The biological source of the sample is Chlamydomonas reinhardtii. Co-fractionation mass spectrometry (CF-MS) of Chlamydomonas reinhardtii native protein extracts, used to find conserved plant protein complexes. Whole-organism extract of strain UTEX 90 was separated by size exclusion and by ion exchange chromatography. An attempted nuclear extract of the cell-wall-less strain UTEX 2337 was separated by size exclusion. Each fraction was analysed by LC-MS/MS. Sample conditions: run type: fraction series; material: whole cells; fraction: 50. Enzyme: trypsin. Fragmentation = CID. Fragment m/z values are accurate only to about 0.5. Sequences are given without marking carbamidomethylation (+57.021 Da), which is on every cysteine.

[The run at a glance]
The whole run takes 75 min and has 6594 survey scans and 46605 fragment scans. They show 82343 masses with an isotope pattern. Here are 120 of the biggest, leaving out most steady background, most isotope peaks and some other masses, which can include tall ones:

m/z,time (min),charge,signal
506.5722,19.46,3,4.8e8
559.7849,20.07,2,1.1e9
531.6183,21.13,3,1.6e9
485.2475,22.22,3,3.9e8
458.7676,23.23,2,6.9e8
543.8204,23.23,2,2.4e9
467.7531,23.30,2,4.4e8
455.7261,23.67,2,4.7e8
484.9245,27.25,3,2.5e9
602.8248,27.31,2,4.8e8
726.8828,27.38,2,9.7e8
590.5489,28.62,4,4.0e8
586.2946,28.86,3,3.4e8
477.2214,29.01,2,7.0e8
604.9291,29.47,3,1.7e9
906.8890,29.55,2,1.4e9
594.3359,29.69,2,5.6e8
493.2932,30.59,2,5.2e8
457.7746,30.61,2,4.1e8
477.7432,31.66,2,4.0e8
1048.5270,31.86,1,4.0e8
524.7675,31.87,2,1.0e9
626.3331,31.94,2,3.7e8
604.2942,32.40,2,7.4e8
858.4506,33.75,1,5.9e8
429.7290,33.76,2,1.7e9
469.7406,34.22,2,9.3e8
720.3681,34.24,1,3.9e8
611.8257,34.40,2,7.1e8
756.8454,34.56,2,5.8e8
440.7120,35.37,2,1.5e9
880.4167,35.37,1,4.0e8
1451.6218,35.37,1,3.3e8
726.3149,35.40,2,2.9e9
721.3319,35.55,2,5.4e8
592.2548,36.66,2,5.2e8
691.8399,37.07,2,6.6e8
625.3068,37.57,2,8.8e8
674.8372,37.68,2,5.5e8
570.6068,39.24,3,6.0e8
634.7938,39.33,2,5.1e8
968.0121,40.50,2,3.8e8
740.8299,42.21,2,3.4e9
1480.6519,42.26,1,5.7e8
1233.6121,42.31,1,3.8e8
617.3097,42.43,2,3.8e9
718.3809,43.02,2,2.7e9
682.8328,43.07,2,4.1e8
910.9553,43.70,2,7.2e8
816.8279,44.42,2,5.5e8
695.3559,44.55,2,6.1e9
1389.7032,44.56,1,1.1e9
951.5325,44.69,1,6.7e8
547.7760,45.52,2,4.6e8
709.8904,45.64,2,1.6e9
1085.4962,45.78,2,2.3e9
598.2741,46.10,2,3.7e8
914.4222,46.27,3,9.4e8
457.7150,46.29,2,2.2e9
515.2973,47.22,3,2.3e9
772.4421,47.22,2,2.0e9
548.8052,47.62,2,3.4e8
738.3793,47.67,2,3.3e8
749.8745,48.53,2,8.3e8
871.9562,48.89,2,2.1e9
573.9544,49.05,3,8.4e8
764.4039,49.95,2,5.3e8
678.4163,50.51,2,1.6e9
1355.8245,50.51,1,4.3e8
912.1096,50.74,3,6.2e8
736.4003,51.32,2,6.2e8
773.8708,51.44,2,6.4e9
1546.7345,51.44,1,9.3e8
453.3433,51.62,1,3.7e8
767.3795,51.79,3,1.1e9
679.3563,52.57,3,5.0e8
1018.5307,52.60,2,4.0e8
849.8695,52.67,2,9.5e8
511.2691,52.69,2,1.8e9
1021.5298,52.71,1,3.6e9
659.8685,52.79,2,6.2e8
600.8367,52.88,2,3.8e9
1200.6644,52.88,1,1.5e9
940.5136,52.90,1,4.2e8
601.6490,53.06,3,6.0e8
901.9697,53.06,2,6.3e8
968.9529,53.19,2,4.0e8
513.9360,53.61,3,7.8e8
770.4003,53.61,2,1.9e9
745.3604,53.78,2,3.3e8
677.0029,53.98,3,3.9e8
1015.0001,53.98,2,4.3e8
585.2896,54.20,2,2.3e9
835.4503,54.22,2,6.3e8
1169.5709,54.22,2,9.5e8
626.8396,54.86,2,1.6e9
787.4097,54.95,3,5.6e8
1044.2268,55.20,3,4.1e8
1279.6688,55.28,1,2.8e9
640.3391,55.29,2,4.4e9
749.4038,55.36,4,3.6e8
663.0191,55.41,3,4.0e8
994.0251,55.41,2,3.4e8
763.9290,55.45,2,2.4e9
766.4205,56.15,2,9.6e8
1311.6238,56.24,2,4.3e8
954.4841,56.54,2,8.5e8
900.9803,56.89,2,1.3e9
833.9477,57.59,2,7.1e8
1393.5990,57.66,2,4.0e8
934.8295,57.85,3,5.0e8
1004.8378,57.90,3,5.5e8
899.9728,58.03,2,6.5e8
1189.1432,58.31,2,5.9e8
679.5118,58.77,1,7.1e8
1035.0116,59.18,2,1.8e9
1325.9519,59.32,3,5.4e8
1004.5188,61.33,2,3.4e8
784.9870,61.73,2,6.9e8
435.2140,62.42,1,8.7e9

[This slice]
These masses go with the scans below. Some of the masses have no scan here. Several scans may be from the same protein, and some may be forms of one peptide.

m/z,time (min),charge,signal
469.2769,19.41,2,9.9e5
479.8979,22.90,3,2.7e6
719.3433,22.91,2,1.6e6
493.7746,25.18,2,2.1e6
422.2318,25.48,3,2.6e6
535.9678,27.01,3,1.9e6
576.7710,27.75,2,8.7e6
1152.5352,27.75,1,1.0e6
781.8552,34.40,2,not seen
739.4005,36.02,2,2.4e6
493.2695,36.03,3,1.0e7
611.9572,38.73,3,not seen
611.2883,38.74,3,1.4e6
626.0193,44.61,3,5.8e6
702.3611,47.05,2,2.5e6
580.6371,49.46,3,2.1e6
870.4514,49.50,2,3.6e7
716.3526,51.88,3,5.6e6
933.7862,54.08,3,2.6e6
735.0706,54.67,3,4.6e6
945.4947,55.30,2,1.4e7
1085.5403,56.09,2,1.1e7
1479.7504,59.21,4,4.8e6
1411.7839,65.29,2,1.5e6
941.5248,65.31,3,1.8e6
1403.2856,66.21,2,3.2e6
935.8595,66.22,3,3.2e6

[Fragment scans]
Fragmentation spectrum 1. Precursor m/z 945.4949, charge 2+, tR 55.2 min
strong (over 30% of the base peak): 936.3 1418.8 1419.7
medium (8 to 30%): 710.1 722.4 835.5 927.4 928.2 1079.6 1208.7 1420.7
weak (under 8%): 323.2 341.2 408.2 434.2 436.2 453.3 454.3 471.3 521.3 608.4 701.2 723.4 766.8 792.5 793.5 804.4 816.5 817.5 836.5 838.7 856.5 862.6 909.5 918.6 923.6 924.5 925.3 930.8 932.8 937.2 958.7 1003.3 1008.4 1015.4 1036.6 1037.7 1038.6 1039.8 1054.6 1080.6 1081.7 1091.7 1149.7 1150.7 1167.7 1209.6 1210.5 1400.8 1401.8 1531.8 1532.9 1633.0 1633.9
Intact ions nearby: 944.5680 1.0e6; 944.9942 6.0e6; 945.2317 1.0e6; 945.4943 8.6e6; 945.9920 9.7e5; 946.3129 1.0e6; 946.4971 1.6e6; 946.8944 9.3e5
Matched peaks: {"y13": 1418.8, "y13 iso1": 1419.7, "parent-H2O^2+": 936.3, "y7": 722.4, "y8": 835.5, "y13^2+": 710.1, "y11": 1208.7, "y10": 1079.6, "y10 iso1": 1080.6, "y6": 608.4, "b5-H2O": 453.3, "y11 iso1": 1209.6, "b5": 471.3, "y14 iso1": 1532.9, "y8 iso1": 836.5, "y7 iso1": 723.4, "y13-NH3": 1401.8, "y14": 1531.8, "b10-NH3": 1037.7, "y5": 521.3, "b9-NH3": 924.5, "b10-H2O": 1036.6, "b11-NH3": 1150.7, "y13-H2O": 1400.8, "b10-NH3 iso1": 1038.6, "b11-H2O": 1149.7, "b9-H2O": 923.6, "b11": 1167.7, "b8-NH3": 793.5, "y15": 1633.0, "y15 iso1": 1633.9, "b10": 1054.6, "y8-H2O": 817.5, "b4-NH3": 341.2, "b8-H2O": 792.5, "y4": 434.2}
Plausible peptides:
  QGATLPIEMLINSSGTTR at M+1 - confident, 99%
Protein: ATP-dependent Clp protease proteolytic subunit (CHLRE_07g331500v5, A8IH07)

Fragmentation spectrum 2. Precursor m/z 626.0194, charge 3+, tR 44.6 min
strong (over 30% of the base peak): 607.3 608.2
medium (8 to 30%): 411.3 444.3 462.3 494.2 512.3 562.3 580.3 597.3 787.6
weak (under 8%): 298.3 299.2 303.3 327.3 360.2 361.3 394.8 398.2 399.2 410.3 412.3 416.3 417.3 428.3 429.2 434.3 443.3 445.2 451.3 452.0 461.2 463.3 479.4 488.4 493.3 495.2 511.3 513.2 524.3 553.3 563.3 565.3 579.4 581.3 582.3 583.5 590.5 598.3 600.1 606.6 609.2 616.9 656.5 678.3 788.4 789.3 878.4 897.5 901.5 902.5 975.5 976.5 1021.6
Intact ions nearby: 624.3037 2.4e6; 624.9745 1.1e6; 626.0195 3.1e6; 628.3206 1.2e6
Matched peaks: {"b4-NH3": 462.3, "b14^2+ or y14-H2O^2+": 787.6, "b4-H2O": 461.2, "y8^2+": 488.4, "y8": 975.5, "b8": 901.5, "y5": 678.3, "y4": 565.3, "y2": 303.3, "b4-NH3 iso1": 463.3, "y8 iso1": 976.5, "b8 iso1": 902.5}
Plausible peptides:
  RKPPPPDLPSLLFDQR - probable, 90%
Protein: ATP-dependent Clp protease proteolytic subunit (CHLRE_07g331500v5, A8IH07)

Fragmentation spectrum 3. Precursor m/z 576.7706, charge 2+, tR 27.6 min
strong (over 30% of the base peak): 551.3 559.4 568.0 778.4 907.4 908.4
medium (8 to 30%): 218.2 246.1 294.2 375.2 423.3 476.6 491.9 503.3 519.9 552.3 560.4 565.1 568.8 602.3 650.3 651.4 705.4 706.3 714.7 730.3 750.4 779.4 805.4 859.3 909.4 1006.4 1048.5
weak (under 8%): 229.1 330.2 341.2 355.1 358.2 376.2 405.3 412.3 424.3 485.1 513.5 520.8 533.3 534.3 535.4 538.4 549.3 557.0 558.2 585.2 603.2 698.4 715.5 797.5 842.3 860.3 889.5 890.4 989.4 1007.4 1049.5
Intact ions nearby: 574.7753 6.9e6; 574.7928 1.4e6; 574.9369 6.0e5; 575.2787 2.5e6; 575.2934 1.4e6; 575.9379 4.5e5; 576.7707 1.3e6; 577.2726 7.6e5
Matched peaks: {"y7": 907.4, "parent-H2O^2+": 568.0, "y7 iso1": 908.4, "y4": 551.3, "y6": 778.4, "y8^2+": 519.9, "y5": 650.3, "y6 iso1": 779.4, "b2": 246.1, "b5": 602.3, "y3": 423.3, "b3": 375.2, "b4": 503.3, "a2": 218.2, "y4 iso1": 552.3, "y2": 294.2, "b7": 859.3, "b6": 730.3, "b8": 1006.4, "y5 iso1": 651.4, "b2-NH3": 229.1, "b5 iso1": 603.2, "y3-H2O": 405.3, "y7-NH3": 890.4, "b8 iso1": 1007.4, "b4-H2O": 485.1, "b3-NH3": 358.2, "y7-H2O": 889.5, "b7 iso1": 860.3, "b8-NH3": 989.4, "b7-NH3": 842.3, "y4-NH3": 534.3, "b5-NH3": 585.2, "y3 iso1": 424.3, "y4-H2O": 533.3}
Plausible peptides:
  NMEQVQEFK - confident, 99%
Protein: ATP-dependent Clp protease proteolytic subunit (CHLRE_07g331500v5, A8IH07)

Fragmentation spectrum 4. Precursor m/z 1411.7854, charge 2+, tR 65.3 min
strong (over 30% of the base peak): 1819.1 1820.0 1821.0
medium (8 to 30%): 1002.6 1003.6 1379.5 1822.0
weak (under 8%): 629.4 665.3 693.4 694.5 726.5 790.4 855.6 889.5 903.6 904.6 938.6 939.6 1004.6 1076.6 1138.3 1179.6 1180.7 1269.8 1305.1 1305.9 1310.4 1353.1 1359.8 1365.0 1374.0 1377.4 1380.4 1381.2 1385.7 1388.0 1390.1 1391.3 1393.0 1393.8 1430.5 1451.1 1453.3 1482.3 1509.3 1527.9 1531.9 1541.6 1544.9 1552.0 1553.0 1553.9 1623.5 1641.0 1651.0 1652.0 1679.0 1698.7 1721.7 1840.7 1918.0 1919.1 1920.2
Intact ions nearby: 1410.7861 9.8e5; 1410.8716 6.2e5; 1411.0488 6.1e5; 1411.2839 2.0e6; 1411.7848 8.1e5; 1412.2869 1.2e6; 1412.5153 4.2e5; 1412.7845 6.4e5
Matched peaks: {"y16": 1819.1, "b9": 1002.6, "b9 iso1": 1003.6, "y13": 1552.0, "b6": 693.4, "y17": 1918.0, "b7": 790.4, "b8": 903.6, "y7-H2O": 889.5, "y14 iso1": 1652.0, "y14": 1651.0, "b12": 1269.8}
Plausible peptides:
  IVYLGM(+15.99)PLVPAVTELMVAELLYLEK at M+2 - probable, 90%
Protein: ATP-dependent Clp protease proteolytic subunit (CHLRE_07g331500v5, A8IH07)

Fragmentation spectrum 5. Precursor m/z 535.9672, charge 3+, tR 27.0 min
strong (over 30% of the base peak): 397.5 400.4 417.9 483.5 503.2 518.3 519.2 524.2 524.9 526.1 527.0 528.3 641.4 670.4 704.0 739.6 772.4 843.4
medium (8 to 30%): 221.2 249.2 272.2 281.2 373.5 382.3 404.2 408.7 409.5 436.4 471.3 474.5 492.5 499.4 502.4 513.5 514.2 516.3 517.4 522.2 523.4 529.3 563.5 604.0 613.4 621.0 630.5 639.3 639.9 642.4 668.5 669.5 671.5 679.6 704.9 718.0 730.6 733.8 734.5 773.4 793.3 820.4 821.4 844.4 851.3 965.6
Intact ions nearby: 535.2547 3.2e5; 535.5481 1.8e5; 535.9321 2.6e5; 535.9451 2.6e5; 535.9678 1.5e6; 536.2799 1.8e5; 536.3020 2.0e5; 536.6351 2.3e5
Matched peaks: {"y4": 528.3, "y13^2+": 739.6, "b9^2+": 483.5, "b8^2+": 417.9, "y5": 641.4, "y6": 772.4, "y7": 843.4, "y3": 400.4, "b11^2+": 604.0, "y7 iso1": 844.4, "b7^2+ or y3-H2O": 382.3, "y5 iso1": 642.4, "y6 iso1": 773.4, "y9^2+": 522.2, "y4 iso1": 529.3, "y2": 272.2, "y11^2+": 639.3, "b9": 965.6}
Plausible peptides:
  KSLPHSLAMIQQPR - confident, 99%
Protein: ATP-dependent Clp protease proteolytic subunit (CHLRE_07g331500v5, A8IH07)

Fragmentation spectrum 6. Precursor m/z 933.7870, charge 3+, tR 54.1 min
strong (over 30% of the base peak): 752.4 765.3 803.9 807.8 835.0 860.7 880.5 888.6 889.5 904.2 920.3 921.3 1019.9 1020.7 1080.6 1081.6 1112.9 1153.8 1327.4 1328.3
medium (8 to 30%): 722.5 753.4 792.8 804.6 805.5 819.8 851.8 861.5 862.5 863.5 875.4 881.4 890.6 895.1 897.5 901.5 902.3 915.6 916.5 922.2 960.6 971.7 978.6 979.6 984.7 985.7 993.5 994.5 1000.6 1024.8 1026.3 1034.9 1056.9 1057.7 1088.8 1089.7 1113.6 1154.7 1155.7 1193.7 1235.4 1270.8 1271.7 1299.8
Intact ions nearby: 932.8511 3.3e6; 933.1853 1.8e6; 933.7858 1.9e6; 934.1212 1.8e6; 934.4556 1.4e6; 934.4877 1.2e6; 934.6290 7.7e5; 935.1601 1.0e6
Matched peaks: {"y9": 1080.6, "b22^2+": 1327.4, "b14^2+": 860.7, "y9 iso1": 1081.6, "y7": 880.5, "b15^2+": 904.2, "y13^2+": 807.8, "b13^2+": 803.9, "y6": 752.4, "b19^2+": 1153.8, "y8": 993.5, "y7 iso1": 881.4, "y10": 1193.7, "b20^2+": 1235.4, "b17^2+": 1024.8, "b21^2+": 1270.8, "b9": 1000.6, "y8 iso1": 994.5, "b12^2+": 722.5, "b16^2+": 960.6, "y6 iso1": 753.4}
Plausible peptides:
  AESEGRLEQWQEYLSLQEEYALK - confident, 99%
Protein: ATP-dependent Clp protease proteolytic subunit (CHLRE_07g331500v5, A8IH07)

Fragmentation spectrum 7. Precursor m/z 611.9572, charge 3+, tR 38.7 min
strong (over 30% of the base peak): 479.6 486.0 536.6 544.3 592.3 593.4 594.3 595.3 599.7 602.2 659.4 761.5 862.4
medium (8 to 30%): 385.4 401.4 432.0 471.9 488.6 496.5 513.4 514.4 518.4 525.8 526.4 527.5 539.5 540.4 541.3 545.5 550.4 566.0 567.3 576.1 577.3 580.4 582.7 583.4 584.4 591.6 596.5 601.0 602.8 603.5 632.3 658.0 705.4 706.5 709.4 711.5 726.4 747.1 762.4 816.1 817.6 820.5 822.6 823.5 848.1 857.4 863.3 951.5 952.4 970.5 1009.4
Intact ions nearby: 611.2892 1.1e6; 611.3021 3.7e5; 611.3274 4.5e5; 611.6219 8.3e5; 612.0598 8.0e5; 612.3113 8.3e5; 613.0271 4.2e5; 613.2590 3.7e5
Matched peaks: {"b5-NH3": 594.3, "b5-H2O": 593.4, "b8^2+": 486.0, "y7": 862.4, "y6": 761.5, "b9^2+": 536.6, "b5-NH3 iso1": 595.3, "y5": 632.3, "y7^2+": 432.0, "y4": 518.4, "b10^2+": 601.0, "b7": 857.4, "y7 iso1": 863.3, "b8": 970.5, "y6 iso1": 762.4, "y8^2+": 488.6, "b11^2+": 658.0, "b6": 726.4, "b4": 496.5}
Plausible peptides:
  ERLPDDMLTENDEVR at M+2 - confident, 99%
Protein: ATP-dependent Clp protease proteolytic subunit (CHLRE_07g331500v5, A8IH07)

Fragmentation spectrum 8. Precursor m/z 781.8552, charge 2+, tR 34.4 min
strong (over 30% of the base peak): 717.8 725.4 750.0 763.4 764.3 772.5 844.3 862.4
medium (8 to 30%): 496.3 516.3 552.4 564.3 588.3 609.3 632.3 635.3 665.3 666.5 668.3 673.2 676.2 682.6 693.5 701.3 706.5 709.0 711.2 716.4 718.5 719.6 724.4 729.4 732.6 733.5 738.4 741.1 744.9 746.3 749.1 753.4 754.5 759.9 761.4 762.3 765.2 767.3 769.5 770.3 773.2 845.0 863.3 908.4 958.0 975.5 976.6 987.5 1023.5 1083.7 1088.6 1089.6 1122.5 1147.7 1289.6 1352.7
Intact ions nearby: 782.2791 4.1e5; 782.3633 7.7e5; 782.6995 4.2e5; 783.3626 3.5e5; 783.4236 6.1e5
Matched peaks: {"y12^2+": 725.4, "parent-H2O^2+": 772.5, "y7": 862.4, "y6": 761.4, "y8": 975.5, "y9": 1122.5, "y5": 632.3, "y11": 1352.7, "y8 iso1": 976.6, "b11": 1289.6, "b6": 701.3, "b5": 588.3, "y7 iso1": 863.3, "y6 iso1": 762.3}
Plausible peptides:
  LPDDM(+15.99)LTENDEVR - confident, 99%
Protein: ATP-dependent Clp protease proteolytic subunit (CHLRE_07g331500v5, A8IH07)

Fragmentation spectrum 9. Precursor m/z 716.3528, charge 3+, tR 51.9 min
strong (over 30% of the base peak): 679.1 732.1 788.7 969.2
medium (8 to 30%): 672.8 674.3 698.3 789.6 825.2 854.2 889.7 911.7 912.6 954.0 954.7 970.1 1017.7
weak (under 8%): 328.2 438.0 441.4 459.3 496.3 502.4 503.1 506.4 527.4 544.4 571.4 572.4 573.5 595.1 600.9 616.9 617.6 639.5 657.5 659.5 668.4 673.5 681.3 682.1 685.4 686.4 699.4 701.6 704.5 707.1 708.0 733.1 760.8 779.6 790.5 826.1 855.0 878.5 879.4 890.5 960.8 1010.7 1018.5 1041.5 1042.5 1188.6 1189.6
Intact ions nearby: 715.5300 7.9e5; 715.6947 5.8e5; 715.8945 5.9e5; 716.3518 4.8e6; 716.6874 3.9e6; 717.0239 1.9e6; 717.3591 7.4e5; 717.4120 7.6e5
Matched peaks: {"y17^3+": 679.1, "y16^2+": 969.2, "y12^2+": 732.1, "y13^2+": 788.7, "y14^2+": 854.2, "y15^2+": 911.7, "y17^2+": 1017.7, "y11^2+": 681.3, "b5": 572.4, "y10^2+": 616.9, "b4": 441.4, "b6": 685.4, "b5 iso1": 573.5}
Plausible peptides:
  LPDDMLTENDEVRLPFSR - confident, 99%
Protein: ATP-dependent Clp protease proteolytic subunit (CHLRE_07g331500v5, A8IH07)

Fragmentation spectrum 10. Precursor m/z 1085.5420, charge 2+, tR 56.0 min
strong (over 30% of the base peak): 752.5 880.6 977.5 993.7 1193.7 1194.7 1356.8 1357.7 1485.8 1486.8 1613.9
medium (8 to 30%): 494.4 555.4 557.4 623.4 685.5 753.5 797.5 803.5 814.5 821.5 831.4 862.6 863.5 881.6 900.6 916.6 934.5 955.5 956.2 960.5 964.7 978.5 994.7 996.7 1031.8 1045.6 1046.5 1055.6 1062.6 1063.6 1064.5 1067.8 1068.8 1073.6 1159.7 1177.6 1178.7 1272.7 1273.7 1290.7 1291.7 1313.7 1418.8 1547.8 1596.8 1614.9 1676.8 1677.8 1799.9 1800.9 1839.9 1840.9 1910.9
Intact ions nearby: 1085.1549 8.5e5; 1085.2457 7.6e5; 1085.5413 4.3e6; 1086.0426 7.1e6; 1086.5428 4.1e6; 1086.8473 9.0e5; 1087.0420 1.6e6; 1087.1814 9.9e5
Relative to scan 6, the neutral mass is about 629.27 Da lighter. Recurring here: that scan's y6, y7, y8 and y10.
Matched peaks: {"y11": 1356.8, "y10": 1193.7, "y12": 1485.8, "y7": 880.6, "y8": 993.7, "y13": 1613.9, "y11 iso1": 1357.7, "b7": 977.5, "y12 iso1": 1486.8, "y6": 752.5, "y10 iso1": 1194.7, "y14": 1799.9, "y15^2+": 964.7, "b9-H2O": 1159.7, "b10-H2O": 1272.7, "b6": 814.5, "b9": 1177.6, "b10": 1290.7, "y13 iso1": 1614.9, "y4": 494.4, "y7 iso1": 881.6, "y7-NH3": 863.5, "y9-NH3": 1063.6, "y8 iso1": 994.7, "b11": 1418.8, "y5": 623.4, "y14 iso1": 1800.9, "y7-H2O": 862.6, "b13": 1676.8, "b8-NH3": 1073.6, "b14": 1839.9, "b9 iso1": 1178.7, "b7 iso1": 978.5, "b10 iso1": 1291.7, "b14 iso1": 1840.9, "b15": 1910.9, "b7-NH3": 960.5, "b5": 685.5, "y14^2+": 900.6, "b6-NH3": 797.5, "y6 iso1": 753.5, "b13 iso1": 1677.8, "b4": 557.4, "b12": 1547.8}
Plausible peptides:
  LEQWQEYLSLQEEYALK - confident, 99%
Protein: ATP-dependent Clp protease proteolytic subunit (CHLRE_07g331500v5, A8IH07)

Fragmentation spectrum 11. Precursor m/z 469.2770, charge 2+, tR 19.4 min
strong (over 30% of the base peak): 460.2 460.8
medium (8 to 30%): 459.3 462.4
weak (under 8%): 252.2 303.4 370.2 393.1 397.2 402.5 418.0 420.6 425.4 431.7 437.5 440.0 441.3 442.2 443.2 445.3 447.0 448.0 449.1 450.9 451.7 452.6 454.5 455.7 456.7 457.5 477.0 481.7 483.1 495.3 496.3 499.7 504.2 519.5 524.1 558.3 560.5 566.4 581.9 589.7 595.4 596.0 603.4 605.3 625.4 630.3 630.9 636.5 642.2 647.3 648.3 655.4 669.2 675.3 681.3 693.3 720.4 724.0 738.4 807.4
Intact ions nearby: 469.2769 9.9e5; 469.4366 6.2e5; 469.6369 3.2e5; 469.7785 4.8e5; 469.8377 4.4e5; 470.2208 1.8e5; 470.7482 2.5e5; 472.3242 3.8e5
Matched peaks: {"parent-H2O^2+": 460.2, "y6": 738.4, "y5": 625.4, "y4": 496.3, "y3": 397.2}
Plausible peptides:
  QAIEVHIK - unlikely, 30%
Protein: ATP-dependent Clp protease proteolytic subunit (CHLRE_07g331500v5, A8IH07), if the peptide is right

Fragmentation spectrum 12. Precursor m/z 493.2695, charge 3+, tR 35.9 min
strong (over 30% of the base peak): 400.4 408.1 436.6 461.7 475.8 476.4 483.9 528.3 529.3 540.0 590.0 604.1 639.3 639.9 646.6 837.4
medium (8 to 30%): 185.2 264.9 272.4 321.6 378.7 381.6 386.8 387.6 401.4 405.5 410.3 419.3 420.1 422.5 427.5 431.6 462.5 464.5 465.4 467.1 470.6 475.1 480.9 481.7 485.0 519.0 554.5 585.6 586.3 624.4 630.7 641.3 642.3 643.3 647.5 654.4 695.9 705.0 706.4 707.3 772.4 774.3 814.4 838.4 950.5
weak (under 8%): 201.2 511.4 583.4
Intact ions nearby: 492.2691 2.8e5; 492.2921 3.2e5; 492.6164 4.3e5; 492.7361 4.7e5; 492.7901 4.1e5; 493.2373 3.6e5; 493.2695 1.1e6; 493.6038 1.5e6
Compared with scan 5, the neutral mass is about 128.09 Da lighter. Recurring here: scan 5's y2, y3, y4, y5, y6 and y11^2+. Moved by the same mass, divided by the ion's charge: that scan's b9 to 837.4 (b8 here), b9^2+ to 419.3 (b8^2+ here), b11^2+ to 540.0 (b10^2+ here).
Matched peaks: {"y4": 528.3, "y11^2+": 639.3, "b9^2+": 475.8, "y3": 400.4, "b8": 837.4, "b10^2+": 540.0, "b11^2+": 604.1, "y4 iso1": 529.3, "y5": 641.3, "b8 iso1": 838.4, "b8^2+": 419.3, "y2": 272.4, "b7": 706.4, "y6": 772.4, "y6^2+": 386.8, "y5 iso1": 642.3, "y12^3+": 464.5, "y12^2+": 695.9, "y7^2+": 422.5, "y4^2+": 264.9, "y3 iso1": 401.4, "b7 iso1": 707.3, "b9": 950.5, "y4-NH3": 511.4, "b2": 201.2}
Plausible peptides:
  SLPHSLAMIQQPR - confident, 99%
Protein: ATP-dependent Clp protease proteolytic subunit (CHLRE_07g331500v5, A8IH07)

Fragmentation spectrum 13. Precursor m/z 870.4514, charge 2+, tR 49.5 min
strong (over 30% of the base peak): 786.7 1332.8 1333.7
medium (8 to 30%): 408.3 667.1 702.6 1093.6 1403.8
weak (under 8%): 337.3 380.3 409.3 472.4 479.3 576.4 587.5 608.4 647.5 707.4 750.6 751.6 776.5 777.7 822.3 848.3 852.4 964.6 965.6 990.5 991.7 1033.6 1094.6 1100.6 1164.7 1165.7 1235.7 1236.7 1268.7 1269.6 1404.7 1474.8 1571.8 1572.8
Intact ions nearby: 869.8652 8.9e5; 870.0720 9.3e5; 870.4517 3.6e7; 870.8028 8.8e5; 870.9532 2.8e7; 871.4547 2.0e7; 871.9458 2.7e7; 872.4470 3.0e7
Matched peaks: {"y15^2+": 786.7, "y12": 1332.8, "y12 iso1": 1333.7, "y12^2+": 667.1, "b5": 408.3, "y9": 1093.6, "y13^2+": 702.6, "y13": 1403.8, "y8": 964.6, "y6": 750.6, "y16^2+": 822.3, "y10": 1164.7, "y4": 472.4, "y13 iso1": 1404.7, "a5": 380.3, "b11": 990.5, "y15": 1571.8, "b4": 337.3, "y11": 1235.7, "y9 iso1": 1094.6, "b13": 1268.7, "y10 iso1": 1165.7, "y8 iso1": 965.6, "b8": 647.5, "y15-H2O^2+": 777.7, "b9": 776.5, "y6 iso1": 751.6, "b5 iso1": 409.3, "b11 iso1": 991.7, "y15 iso1": 1572.8, "y5": 587.5, "y11 iso1": 1236.7, "b7": 576.4, "b13 iso1": 1269.6}
Plausible peptides:
  PAPAAPAAEVDYDALIR - confident, 99%
Protein: ATP-dependent Clp protease proteolytic subunit (CHLRE_07g331500v5, A8IH07)

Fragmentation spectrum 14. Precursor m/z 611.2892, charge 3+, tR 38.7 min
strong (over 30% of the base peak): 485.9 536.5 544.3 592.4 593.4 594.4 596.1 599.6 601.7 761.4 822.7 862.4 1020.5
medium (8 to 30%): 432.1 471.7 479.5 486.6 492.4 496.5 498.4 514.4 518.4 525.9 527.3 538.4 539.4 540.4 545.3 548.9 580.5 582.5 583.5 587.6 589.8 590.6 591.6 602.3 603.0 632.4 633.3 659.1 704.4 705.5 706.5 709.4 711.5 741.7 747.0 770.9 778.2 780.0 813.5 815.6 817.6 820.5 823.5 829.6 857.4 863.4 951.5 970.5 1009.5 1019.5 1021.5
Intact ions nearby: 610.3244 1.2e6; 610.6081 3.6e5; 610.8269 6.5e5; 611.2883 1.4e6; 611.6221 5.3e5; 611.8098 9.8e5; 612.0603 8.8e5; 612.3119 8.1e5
Relative to scan 8, the neutral mass is about 269.15 Da heavier. Recurring here: that scan's y5, y6 and y7. Moved by the same mass: scan 8's b5 to 857.4 (b7 here), b6 to 970.5 (b8 here).
Matched peaks: {"y7": 862.4, "b8^2+": 485.9, "y6": 761.4, "b9^2+": 536.5, "y5": 632.4, "b7": 857.4, "b14^2+": 829.6, "b8": 970.5, "y4": 518.4, "y7 iso1": 863.4, "y5 iso1": 633.3, "b13^2+": 780.0}
Plausible peptides:
  ERLPDDMLTENDEVR - confident, 99%
Protein: ATP-dependent Clp protease proteolytic subunit (CHLRE_07g331500v5, A8IH07)

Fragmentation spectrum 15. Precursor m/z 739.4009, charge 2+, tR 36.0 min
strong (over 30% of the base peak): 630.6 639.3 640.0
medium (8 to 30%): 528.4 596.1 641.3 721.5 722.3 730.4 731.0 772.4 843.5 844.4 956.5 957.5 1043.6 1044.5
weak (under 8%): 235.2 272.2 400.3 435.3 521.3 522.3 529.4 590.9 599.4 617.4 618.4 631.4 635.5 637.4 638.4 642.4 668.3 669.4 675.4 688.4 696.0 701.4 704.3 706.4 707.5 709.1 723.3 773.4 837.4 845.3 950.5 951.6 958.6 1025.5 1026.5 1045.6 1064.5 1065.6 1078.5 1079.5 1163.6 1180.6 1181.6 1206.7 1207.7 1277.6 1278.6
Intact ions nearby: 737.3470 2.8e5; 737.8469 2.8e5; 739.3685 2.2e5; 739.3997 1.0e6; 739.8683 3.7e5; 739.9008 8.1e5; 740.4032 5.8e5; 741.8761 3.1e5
Same neutral mass as scan 12, in a different charge state and at about the same time. The peaks in common include scan 12's b9, y2, y3, y4, y5, y6, y11^2+ and y12^2+.
Matched peaks: {"y11^2+": 639.3, "y11-H2O^2+": 630.6, "y7": 843.5, "y9": 1043.6, "y6": 772.4, "parent-H2O^2+": 730.4, "y9 iso1": 1044.5, "y7 iso1": 844.4, "y5": 641.3, "y4": 528.4, "y8": 956.5, "b7": 706.4, "b6-H2O": 617.4, "b9": 950.5, "b11": 1206.7, "y3": 400.3, "y6 iso1": 773.4, "b6": 635.5, "b10": 1078.5, "b11 iso1": 1207.7, "b8": 837.4, "y10": 1180.6, "y10^2+": 590.9, "y11": 1277.6, "b10 iso1": 1079.5, "b9 iso1": 951.6, "y9-H2O": 1025.5, "b7-H2O": 688.4, "b4": 435.3, "y2": 272.2, "y10-NH3": 1163.6, "y10 iso1": 1181.6, "y12^2+": 696.0, "y4 iso1": 529.4, "y5 iso1": 642.4, "b7 iso1": 707.5, "b6-H2O iso1": 618.4, "y11 iso1": 1278.6}
Plausible peptides:
  SLPHSLAMIQQPR - confident, 99%
Protein: ATP-dependent Clp protease proteolytic subunit (CHLRE_07g331500v5, A8IH07)

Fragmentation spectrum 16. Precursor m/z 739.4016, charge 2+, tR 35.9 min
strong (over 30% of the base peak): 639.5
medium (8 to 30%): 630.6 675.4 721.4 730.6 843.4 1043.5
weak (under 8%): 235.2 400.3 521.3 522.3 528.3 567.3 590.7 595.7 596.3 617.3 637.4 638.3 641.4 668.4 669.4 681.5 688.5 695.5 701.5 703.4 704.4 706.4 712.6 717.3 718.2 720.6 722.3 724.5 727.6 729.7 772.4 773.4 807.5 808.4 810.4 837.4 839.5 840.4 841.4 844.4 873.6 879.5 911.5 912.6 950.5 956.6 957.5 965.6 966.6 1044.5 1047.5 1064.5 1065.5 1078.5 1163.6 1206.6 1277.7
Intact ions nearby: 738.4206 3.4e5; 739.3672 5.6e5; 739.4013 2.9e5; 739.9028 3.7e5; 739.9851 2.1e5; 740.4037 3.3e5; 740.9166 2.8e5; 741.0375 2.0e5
Same precursor as scan 15 and at about the same time. Recurring here: scan 15's y4, y5, y6, y7, y8, y9, y11 and y11^2+.
Matched peaks: {"y11^2+": 639.5, "y11-H2O^2+": 630.6, "parent-H2O^2+": 730.6, "y7": 843.4, "y9": 1043.5, "y6": 772.4, "y9 iso1": 1044.5, "y4": 528.3, "y8": 956.6, "y5": 641.4, "y7 iso1": 844.4, "y10-NH3": 1163.6, "b6-H2O": 617.3, "b7": 706.4, "b11": 1206.6, "b9": 950.5, "b8": 837.4, "y6 iso1": 773.4, "b10": 1078.5, "y3": 400.3, "y11": 1277.7}
Plausible peptides:
  SLPHSLAMIQQPR - confident, 99%
Protein: ATP-dependent Clp protease proteolytic subunit (CHLRE_07g331500v5, A8IH07)

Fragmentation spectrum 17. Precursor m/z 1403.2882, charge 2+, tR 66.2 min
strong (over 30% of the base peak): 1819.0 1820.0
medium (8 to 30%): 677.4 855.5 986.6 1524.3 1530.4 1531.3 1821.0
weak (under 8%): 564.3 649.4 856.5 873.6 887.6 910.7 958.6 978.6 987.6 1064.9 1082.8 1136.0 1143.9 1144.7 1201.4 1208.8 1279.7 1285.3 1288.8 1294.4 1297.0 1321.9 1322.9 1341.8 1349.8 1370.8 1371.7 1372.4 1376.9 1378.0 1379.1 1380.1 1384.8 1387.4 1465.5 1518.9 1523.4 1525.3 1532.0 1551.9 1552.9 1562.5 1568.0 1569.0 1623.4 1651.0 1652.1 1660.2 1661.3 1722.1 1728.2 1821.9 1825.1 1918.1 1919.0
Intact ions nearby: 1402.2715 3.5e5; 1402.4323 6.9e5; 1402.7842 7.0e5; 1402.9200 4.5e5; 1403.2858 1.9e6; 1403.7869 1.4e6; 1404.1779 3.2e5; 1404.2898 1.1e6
Matched peaks: {"y16": 1819.0, "y16 iso1": 1820.0, "b9": 986.6, "b6": 677.4, "b9 iso1": 987.6, "a15": 1569.0, "y13": 1551.9, "y17 iso1": 1919.0, "y17": 1918.1, "y23^2+": 1297.0, "y14": 1651.0, "y11": 1321.9, "y13 iso1": 1552.9, "b8": 887.6, "y10": 1208.8, "y8": 978.6, "a9": 958.6, "a6": 649.4}
Plausible peptides:
  IVYLGMPLVPAVTELMVAELLYLEK at M+1 - probable, 90%
Protein: ATP-dependent Clp protease proteolytic subunit (CHLRE_07g331500v5, A8IH07)

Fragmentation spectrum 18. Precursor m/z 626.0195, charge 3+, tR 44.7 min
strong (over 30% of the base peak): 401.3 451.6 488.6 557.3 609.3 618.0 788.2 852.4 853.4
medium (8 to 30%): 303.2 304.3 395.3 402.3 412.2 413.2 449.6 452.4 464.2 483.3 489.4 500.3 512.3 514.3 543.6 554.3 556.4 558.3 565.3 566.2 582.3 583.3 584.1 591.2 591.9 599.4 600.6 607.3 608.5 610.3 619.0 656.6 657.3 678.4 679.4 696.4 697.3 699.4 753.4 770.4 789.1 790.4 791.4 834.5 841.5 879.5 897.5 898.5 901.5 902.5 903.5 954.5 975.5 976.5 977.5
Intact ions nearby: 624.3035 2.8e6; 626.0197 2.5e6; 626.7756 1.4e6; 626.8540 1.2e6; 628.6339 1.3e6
Same precursor as scan 2 and at about the same time. Recurring here: scan 2's b8, y2, y4, y5, y8 and y8^2+.
Matched peaks: {"b8^2+": 451.6, "y8^2+": 488.6, "y2": 303.2, "y5": 678.4, "y12^2+": 699.4, "y4": 565.3, "b8": 901.5, "y8": 975.5, "b12^2+": 656.6, "b10^2+": 543.6}
Plausible peptides:
  RKPPPPDLPSLLFDQR - probable, 90%
Protein: ATP-dependent Clp protease proteolytic subunit (CHLRE_07g331500v5, A8IH07)

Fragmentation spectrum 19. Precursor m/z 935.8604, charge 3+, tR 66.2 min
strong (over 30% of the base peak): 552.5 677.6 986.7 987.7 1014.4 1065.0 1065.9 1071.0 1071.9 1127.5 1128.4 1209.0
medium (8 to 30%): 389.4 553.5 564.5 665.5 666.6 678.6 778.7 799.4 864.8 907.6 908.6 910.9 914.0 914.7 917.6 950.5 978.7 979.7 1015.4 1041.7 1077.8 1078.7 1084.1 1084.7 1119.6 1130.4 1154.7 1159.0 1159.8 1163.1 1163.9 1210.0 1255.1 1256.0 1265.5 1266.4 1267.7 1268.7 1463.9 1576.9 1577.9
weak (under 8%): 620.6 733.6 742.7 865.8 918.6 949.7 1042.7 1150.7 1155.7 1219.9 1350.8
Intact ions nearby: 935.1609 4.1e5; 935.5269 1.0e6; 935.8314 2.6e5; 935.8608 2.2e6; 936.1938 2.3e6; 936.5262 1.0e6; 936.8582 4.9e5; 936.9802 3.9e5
Matched peaks: {"y4": 552.5, "b21^2+": 1127.5, "b20^2+": 1071.0, "y19^2+": 1065.0, "b9": 986.7, "b6": 677.6, "b22^2+ or y10": 1209.0, "b9 iso1": 987.7, "b19^2+": 1014.4, "y7": 907.6, "y4 iso1": 553.5, "y21^2+": 1159.0, "y5": 665.5, "b15^2+": 799.4, "y8": 978.7, "b6 iso1": 678.6, "b16^2+": 864.8, "y9": 1077.8, "y20^2+": 1130.4, "y7 iso1": 908.6, "y6": 778.7, "b23^2+": 1265.5, "b11": 1154.7, "b17^2+": 914.0, "y8 iso1": 979.7, "y3": 389.4, "y9 iso1": 1078.7, "y5 iso1": 666.6, "b18^2+": 949.7, "b11 iso1": 1155.7, "b14^2+": 742.7, "b14-H2O^2+": 733.6}
Plausible peptides:
  IVYLGMPLVPAVTELMVAELLYLEK at M+1 - confident, 99%
Protein: ATP-dependent Clp protease proteolytic subunit (CHLRE_07g331500v5, A8IH07)

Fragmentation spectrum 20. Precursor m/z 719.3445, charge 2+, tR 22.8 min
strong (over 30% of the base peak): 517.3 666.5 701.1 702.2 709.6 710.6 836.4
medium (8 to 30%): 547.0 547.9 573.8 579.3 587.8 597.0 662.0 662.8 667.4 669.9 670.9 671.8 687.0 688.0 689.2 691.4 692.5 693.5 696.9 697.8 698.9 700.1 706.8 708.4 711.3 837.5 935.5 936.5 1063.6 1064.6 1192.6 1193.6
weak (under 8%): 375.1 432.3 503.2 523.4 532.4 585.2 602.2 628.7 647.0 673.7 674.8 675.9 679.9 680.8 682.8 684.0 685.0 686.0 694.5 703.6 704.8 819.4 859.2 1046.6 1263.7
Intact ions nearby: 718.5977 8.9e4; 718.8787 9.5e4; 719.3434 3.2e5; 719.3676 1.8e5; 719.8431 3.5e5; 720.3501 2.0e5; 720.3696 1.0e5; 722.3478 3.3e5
Compared with scan 3, this peptide measures about 285.15 Da heavier. Recurring here: scan 3's b3, b4 and b5. Moved by the same mass: that scan's y2 to 579.3 (y4 here), y3 to 708.4 (y5 here), y4 to 836.4 (y6 here), y5 to 935.5 (y7 here), y6 to 1063.6 (y8 here).
Matched peaks: {"parent-H2O^2+": 710.6, "y6": 836.4, "y9^2+": 597.0, "y7": 935.5, "y5": 708.4, "y8": 1063.6, "y4": 579.3, "y9": 1192.6, "y6 iso1": 837.5, "y9-H2O^2+": 587.8, "y7 iso1": 936.5, "y8 iso1": 1064.6, "y5-NH3": 691.4, "y9 iso1": 1193.6, "b5": 602.2, "b3": 375.1, "b10": 1263.7, "b4": 503.2, "y8^2+": 532.4, "y3": 432.3, "y6-NH3": 819.4, "b5-NH3": 585.2, "y8-NH3": 1046.6}
Plausible peptides:
  NMEQVQEFKER - confident, 99%
Protein: ATP-dependent Clp protease proteolytic subunit (CHLRE_07g331500v5, A8IH07)

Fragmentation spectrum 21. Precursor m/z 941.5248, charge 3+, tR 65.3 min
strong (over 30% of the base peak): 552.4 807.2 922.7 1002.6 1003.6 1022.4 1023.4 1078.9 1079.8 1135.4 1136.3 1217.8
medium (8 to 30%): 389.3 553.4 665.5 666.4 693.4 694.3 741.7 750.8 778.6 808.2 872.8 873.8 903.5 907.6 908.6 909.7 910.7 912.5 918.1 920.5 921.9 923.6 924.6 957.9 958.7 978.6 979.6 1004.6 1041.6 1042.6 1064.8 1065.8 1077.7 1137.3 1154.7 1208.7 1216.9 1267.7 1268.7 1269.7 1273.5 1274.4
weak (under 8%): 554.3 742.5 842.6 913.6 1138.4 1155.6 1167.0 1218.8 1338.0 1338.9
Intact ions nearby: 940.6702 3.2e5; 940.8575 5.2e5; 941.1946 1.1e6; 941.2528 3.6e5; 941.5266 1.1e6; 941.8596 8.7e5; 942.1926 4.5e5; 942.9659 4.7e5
Matched peaks: {"y4": 552.4, "b20^2+": 1078.9, "b21^2+": 1135.4, "b9": 1002.6, "b19^2+": 1022.4, "b15^2+": 807.2, "b9 iso1": 1003.6, "y4 iso1": 553.4, "y7": 907.6, "b16^2+": 872.8, "b22^2+": 1216.9, "y5": 665.5, "y8": 978.6, "b18^2+": 957.9, "b14-H2O^2+": 741.7, "y9": 1077.7, "y7 iso1": 908.6, "b6": 693.4, "y8 iso1": 979.6, "b23^2+": 1273.5, "y6": 778.6, "y19^2+": 1064.8, "y3": 389.3, "y5 iso1": 666.4, "b8": 903.5, "b14^2+": 750.8, "y10": 1208.7, "b12": 1269.7, "b6 iso1": 694.3, "b24^2+": 1338.0, "y21^2+": 1167.0}
Plausible peptides:
  IVYLGM(+15.99)PLVPAVTELMVAELLYLEK at M+2 - confident, 99%
Protein: ATP-dependent Clp protease proteolytic subunit (CHLRE_07g331500v5, A8IH07)

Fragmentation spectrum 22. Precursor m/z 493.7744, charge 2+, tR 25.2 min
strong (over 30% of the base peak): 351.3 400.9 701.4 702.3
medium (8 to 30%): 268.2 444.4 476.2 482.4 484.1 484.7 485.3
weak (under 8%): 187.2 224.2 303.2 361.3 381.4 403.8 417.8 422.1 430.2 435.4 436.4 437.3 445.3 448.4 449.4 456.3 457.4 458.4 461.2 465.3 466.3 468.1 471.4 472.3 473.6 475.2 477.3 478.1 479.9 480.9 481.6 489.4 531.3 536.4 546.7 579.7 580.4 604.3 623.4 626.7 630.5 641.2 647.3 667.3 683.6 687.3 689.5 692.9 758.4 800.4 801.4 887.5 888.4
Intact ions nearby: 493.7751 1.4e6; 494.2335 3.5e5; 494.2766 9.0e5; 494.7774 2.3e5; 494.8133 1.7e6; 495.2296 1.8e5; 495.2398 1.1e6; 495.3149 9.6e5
Matched peaks: {"y5": 701.4, "y5 iso1": 702.3, "y5^2+": 351.3, "y6^2+": 400.9, "parent-H2O^2+": 484.7, "y7^2+": 444.4, "b3-H2O": 268.2, "y6": 800.4, "y4": 604.3, "y3": 489.4, "y7": 887.5, "b2": 187.2, "y2": 361.3, "y6 iso1": 801.4}
Plausible peptides:
  VSVPDKWR - confident, 99%
Protein: ATP-dependent Clp protease proteolytic subunit (CHLRE_07g331500v5, A8IH07)

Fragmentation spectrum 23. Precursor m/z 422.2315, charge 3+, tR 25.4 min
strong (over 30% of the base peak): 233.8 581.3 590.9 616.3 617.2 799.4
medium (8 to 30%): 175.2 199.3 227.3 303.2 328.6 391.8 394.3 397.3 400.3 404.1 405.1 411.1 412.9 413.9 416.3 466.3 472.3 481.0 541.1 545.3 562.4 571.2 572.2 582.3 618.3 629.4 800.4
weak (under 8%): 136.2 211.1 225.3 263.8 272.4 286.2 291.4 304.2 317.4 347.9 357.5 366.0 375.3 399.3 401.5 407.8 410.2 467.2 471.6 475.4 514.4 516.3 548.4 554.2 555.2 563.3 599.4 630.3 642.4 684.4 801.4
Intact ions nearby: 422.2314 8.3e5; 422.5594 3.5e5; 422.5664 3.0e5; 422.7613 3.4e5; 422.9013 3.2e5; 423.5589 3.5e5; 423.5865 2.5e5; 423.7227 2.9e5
Matched peaks: {"y3^2+": 233.8, "b6": 799.4, "y4": 581.3, "b6 iso1": 800.4, "b4": 571.2, "y2": 303.2, "y3": 466.3, "y4 iso1": 582.3, "b3": 472.3, "y1": 175.2, "b4 iso1": 572.2, "parent-H2O^3+": 416.3, "b6^2+": 400.3, "y6^2+": 397.3, "y5^2+": 347.9, "immonium Y": 136.2, "b5": 684.4, "y4^2+": 291.4, "y3 iso1": 467.2}
Plausible peptides:
  WREVLDYKR - confident, 99%
Protein: ATP-dependent Clp protease proteolytic subunit (CHLRE_07g331500v5, A8IH07)

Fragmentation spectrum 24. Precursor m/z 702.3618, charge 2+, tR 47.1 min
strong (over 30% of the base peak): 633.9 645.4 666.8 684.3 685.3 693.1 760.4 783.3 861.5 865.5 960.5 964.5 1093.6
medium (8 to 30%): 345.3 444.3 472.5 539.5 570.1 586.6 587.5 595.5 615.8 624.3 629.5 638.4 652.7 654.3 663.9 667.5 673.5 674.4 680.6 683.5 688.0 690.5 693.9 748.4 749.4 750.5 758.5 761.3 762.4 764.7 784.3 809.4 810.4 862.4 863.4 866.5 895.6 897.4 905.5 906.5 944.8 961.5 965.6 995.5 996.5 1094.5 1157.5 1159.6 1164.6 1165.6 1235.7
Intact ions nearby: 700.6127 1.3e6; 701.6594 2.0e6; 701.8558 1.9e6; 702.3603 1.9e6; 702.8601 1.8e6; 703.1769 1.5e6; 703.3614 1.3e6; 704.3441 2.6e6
Relative to scan 13, the neutral mass is about 336.18 Da lighter. The peaks in common include that scan's y4, y6, y8, y9, y10, y11 and y12^2+. Moved by the same mass: scan 13's b11 to 654.3 (b7 here).
Matched peaks: {"y7": 865.5, "y8": 964.5, "parent-H2O^2+": 693.1, "y9": 1093.6, "y12^2+": 666.8, "y6": 750.5, "y10": 1164.6, "y7 iso1": 866.5, "y8 iso1": 965.6, "y11": 1235.7, "b7": 654.3, "y9 iso1": 1094.5, "y4": 472.5, "y10 iso1": 1165.6}
Plausible peptides:
  APAAEVDYDALIR - confident, 99%
Protein: ATP-dependent Clp protease proteolytic subunit (CHLRE_07g331500v5, A8IH07)

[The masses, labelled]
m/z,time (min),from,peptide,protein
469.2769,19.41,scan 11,QAIEVHIK (only a guess),"ATP-dependent Clp protease proteolytic subunit (A8IH07), if the peptide is right"
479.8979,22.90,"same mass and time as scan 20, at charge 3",NMEQVQEFKER,ATP-dependent Clp protease proteolytic subunit (A8IH07)
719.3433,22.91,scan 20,NMEQVQEFKER,ATP-dependent Clp protease proteolytic subunit (A8IH07)
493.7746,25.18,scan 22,VSVPDKWR,ATP-dependent Clp protease proteolytic subunit (A8IH07)
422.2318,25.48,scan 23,WREVLDYKR,ATP-dependent Clp protease proteolytic subunit (A8IH07)
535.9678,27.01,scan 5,KSLPHSLAMIQQPR,ATP-dependent Clp protease proteolytic subunit (A8IH07)
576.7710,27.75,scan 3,NMEQVQEFK,ATP-dependent Clp protease proteolytic subunit (A8IH07)
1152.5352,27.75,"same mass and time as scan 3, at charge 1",NMEQVQEFK,ATP-dependent Clp protease proteolytic subunit (A8IH07)
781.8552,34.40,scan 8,LPDDM(+15.99)LTENDEVR,ATP-dependent Clp protease proteolytic subunit (A8IH07)
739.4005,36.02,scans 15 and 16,SLPHSLAMIQQPR,ATP-dependent Clp protease proteolytic subunit (A8IH07)
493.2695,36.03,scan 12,SLPHSLAMIQQPR,ATP-dependent Clp protease proteolytic subunit (A8IH07)
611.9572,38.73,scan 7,ERLPDDMLTENDEVR at M+2,ATP-dependent Clp protease proteolytic subunit (A8IH07)
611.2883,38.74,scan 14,ERLPDDMLTENDEVR,ATP-dependent Clp protease proteolytic subunit (A8IH07)
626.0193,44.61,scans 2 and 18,RKPPPPDLPSLLFDQR,ATP-dependent Clp protease proteolytic subunit (A8IH07)
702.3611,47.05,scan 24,APAAEVDYDALIR,ATP-dependent Clp protease proteolytic subunit (A8IH07)
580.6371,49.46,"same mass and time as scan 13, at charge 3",PAPAAPAAEVDYDALIR,ATP-dependent Clp protease proteolytic subunit (A8IH07)
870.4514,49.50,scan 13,PAPAAPAAEVDYDALIR,ATP-dependent Clp protease proteolytic subunit (A8IH07)
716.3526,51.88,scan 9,LPDDMLTENDEVRLPFSR,ATP-dependent Clp protease proteolytic subunit (A8IH07)
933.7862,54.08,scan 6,AESEGRLEQWQEYLSLQEEYALK,ATP-dependent Clp protease proteolytic subunit (A8IH07)
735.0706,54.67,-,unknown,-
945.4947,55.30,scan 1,QGATLPIEMLINSSGTTR at M+1,ATP-dependent Clp protease proteolytic subunit (A8IH07)
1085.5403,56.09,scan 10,LEQWQEYLSLQEEYALK,ATP-dependent Clp protease proteolytic subunit (A8IH07)
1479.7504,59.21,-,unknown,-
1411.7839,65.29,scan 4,IVYLGM(+15.99)PLVPAVTELMVAELLYLEK at M+2,ATP-dependent Clp protease proteolytic subunit (A8IH07)
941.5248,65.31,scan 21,IVYLGM(+15.99)PLVPAVTELMVAELLYLEK at M+2,ATP-dependent Clp protease proteolytic subunit (A8IH07)
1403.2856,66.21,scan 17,IVYLGMPLVPAVTELMVAELLYLEK at M+1,ATP-dependent Clp protease proteolytic subunit (A8IH07)
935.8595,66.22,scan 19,IVYLGMPLVPAVTELMVAELLYLEK at M+1,ATP-dependent Clp protease proteolytic subunit (A8IH07)

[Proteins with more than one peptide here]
- Scans 1, 2, 3, 4, 5, 6, 7, 8, 9, 10, 12, 13, 14, 15, 16, 17, 18, 19, 20, 21, 22, 23 and 24: 16 peptides of ATP-dependent Clp protease proteolytic subunit (CHLRE_07g331500v5, A8IH07). These scans cover residues 45-103, 154-167, 183-191, 253-275, 304-332, 359-366 and 373-389 of its 415 residues. Scan 11 may belong here too.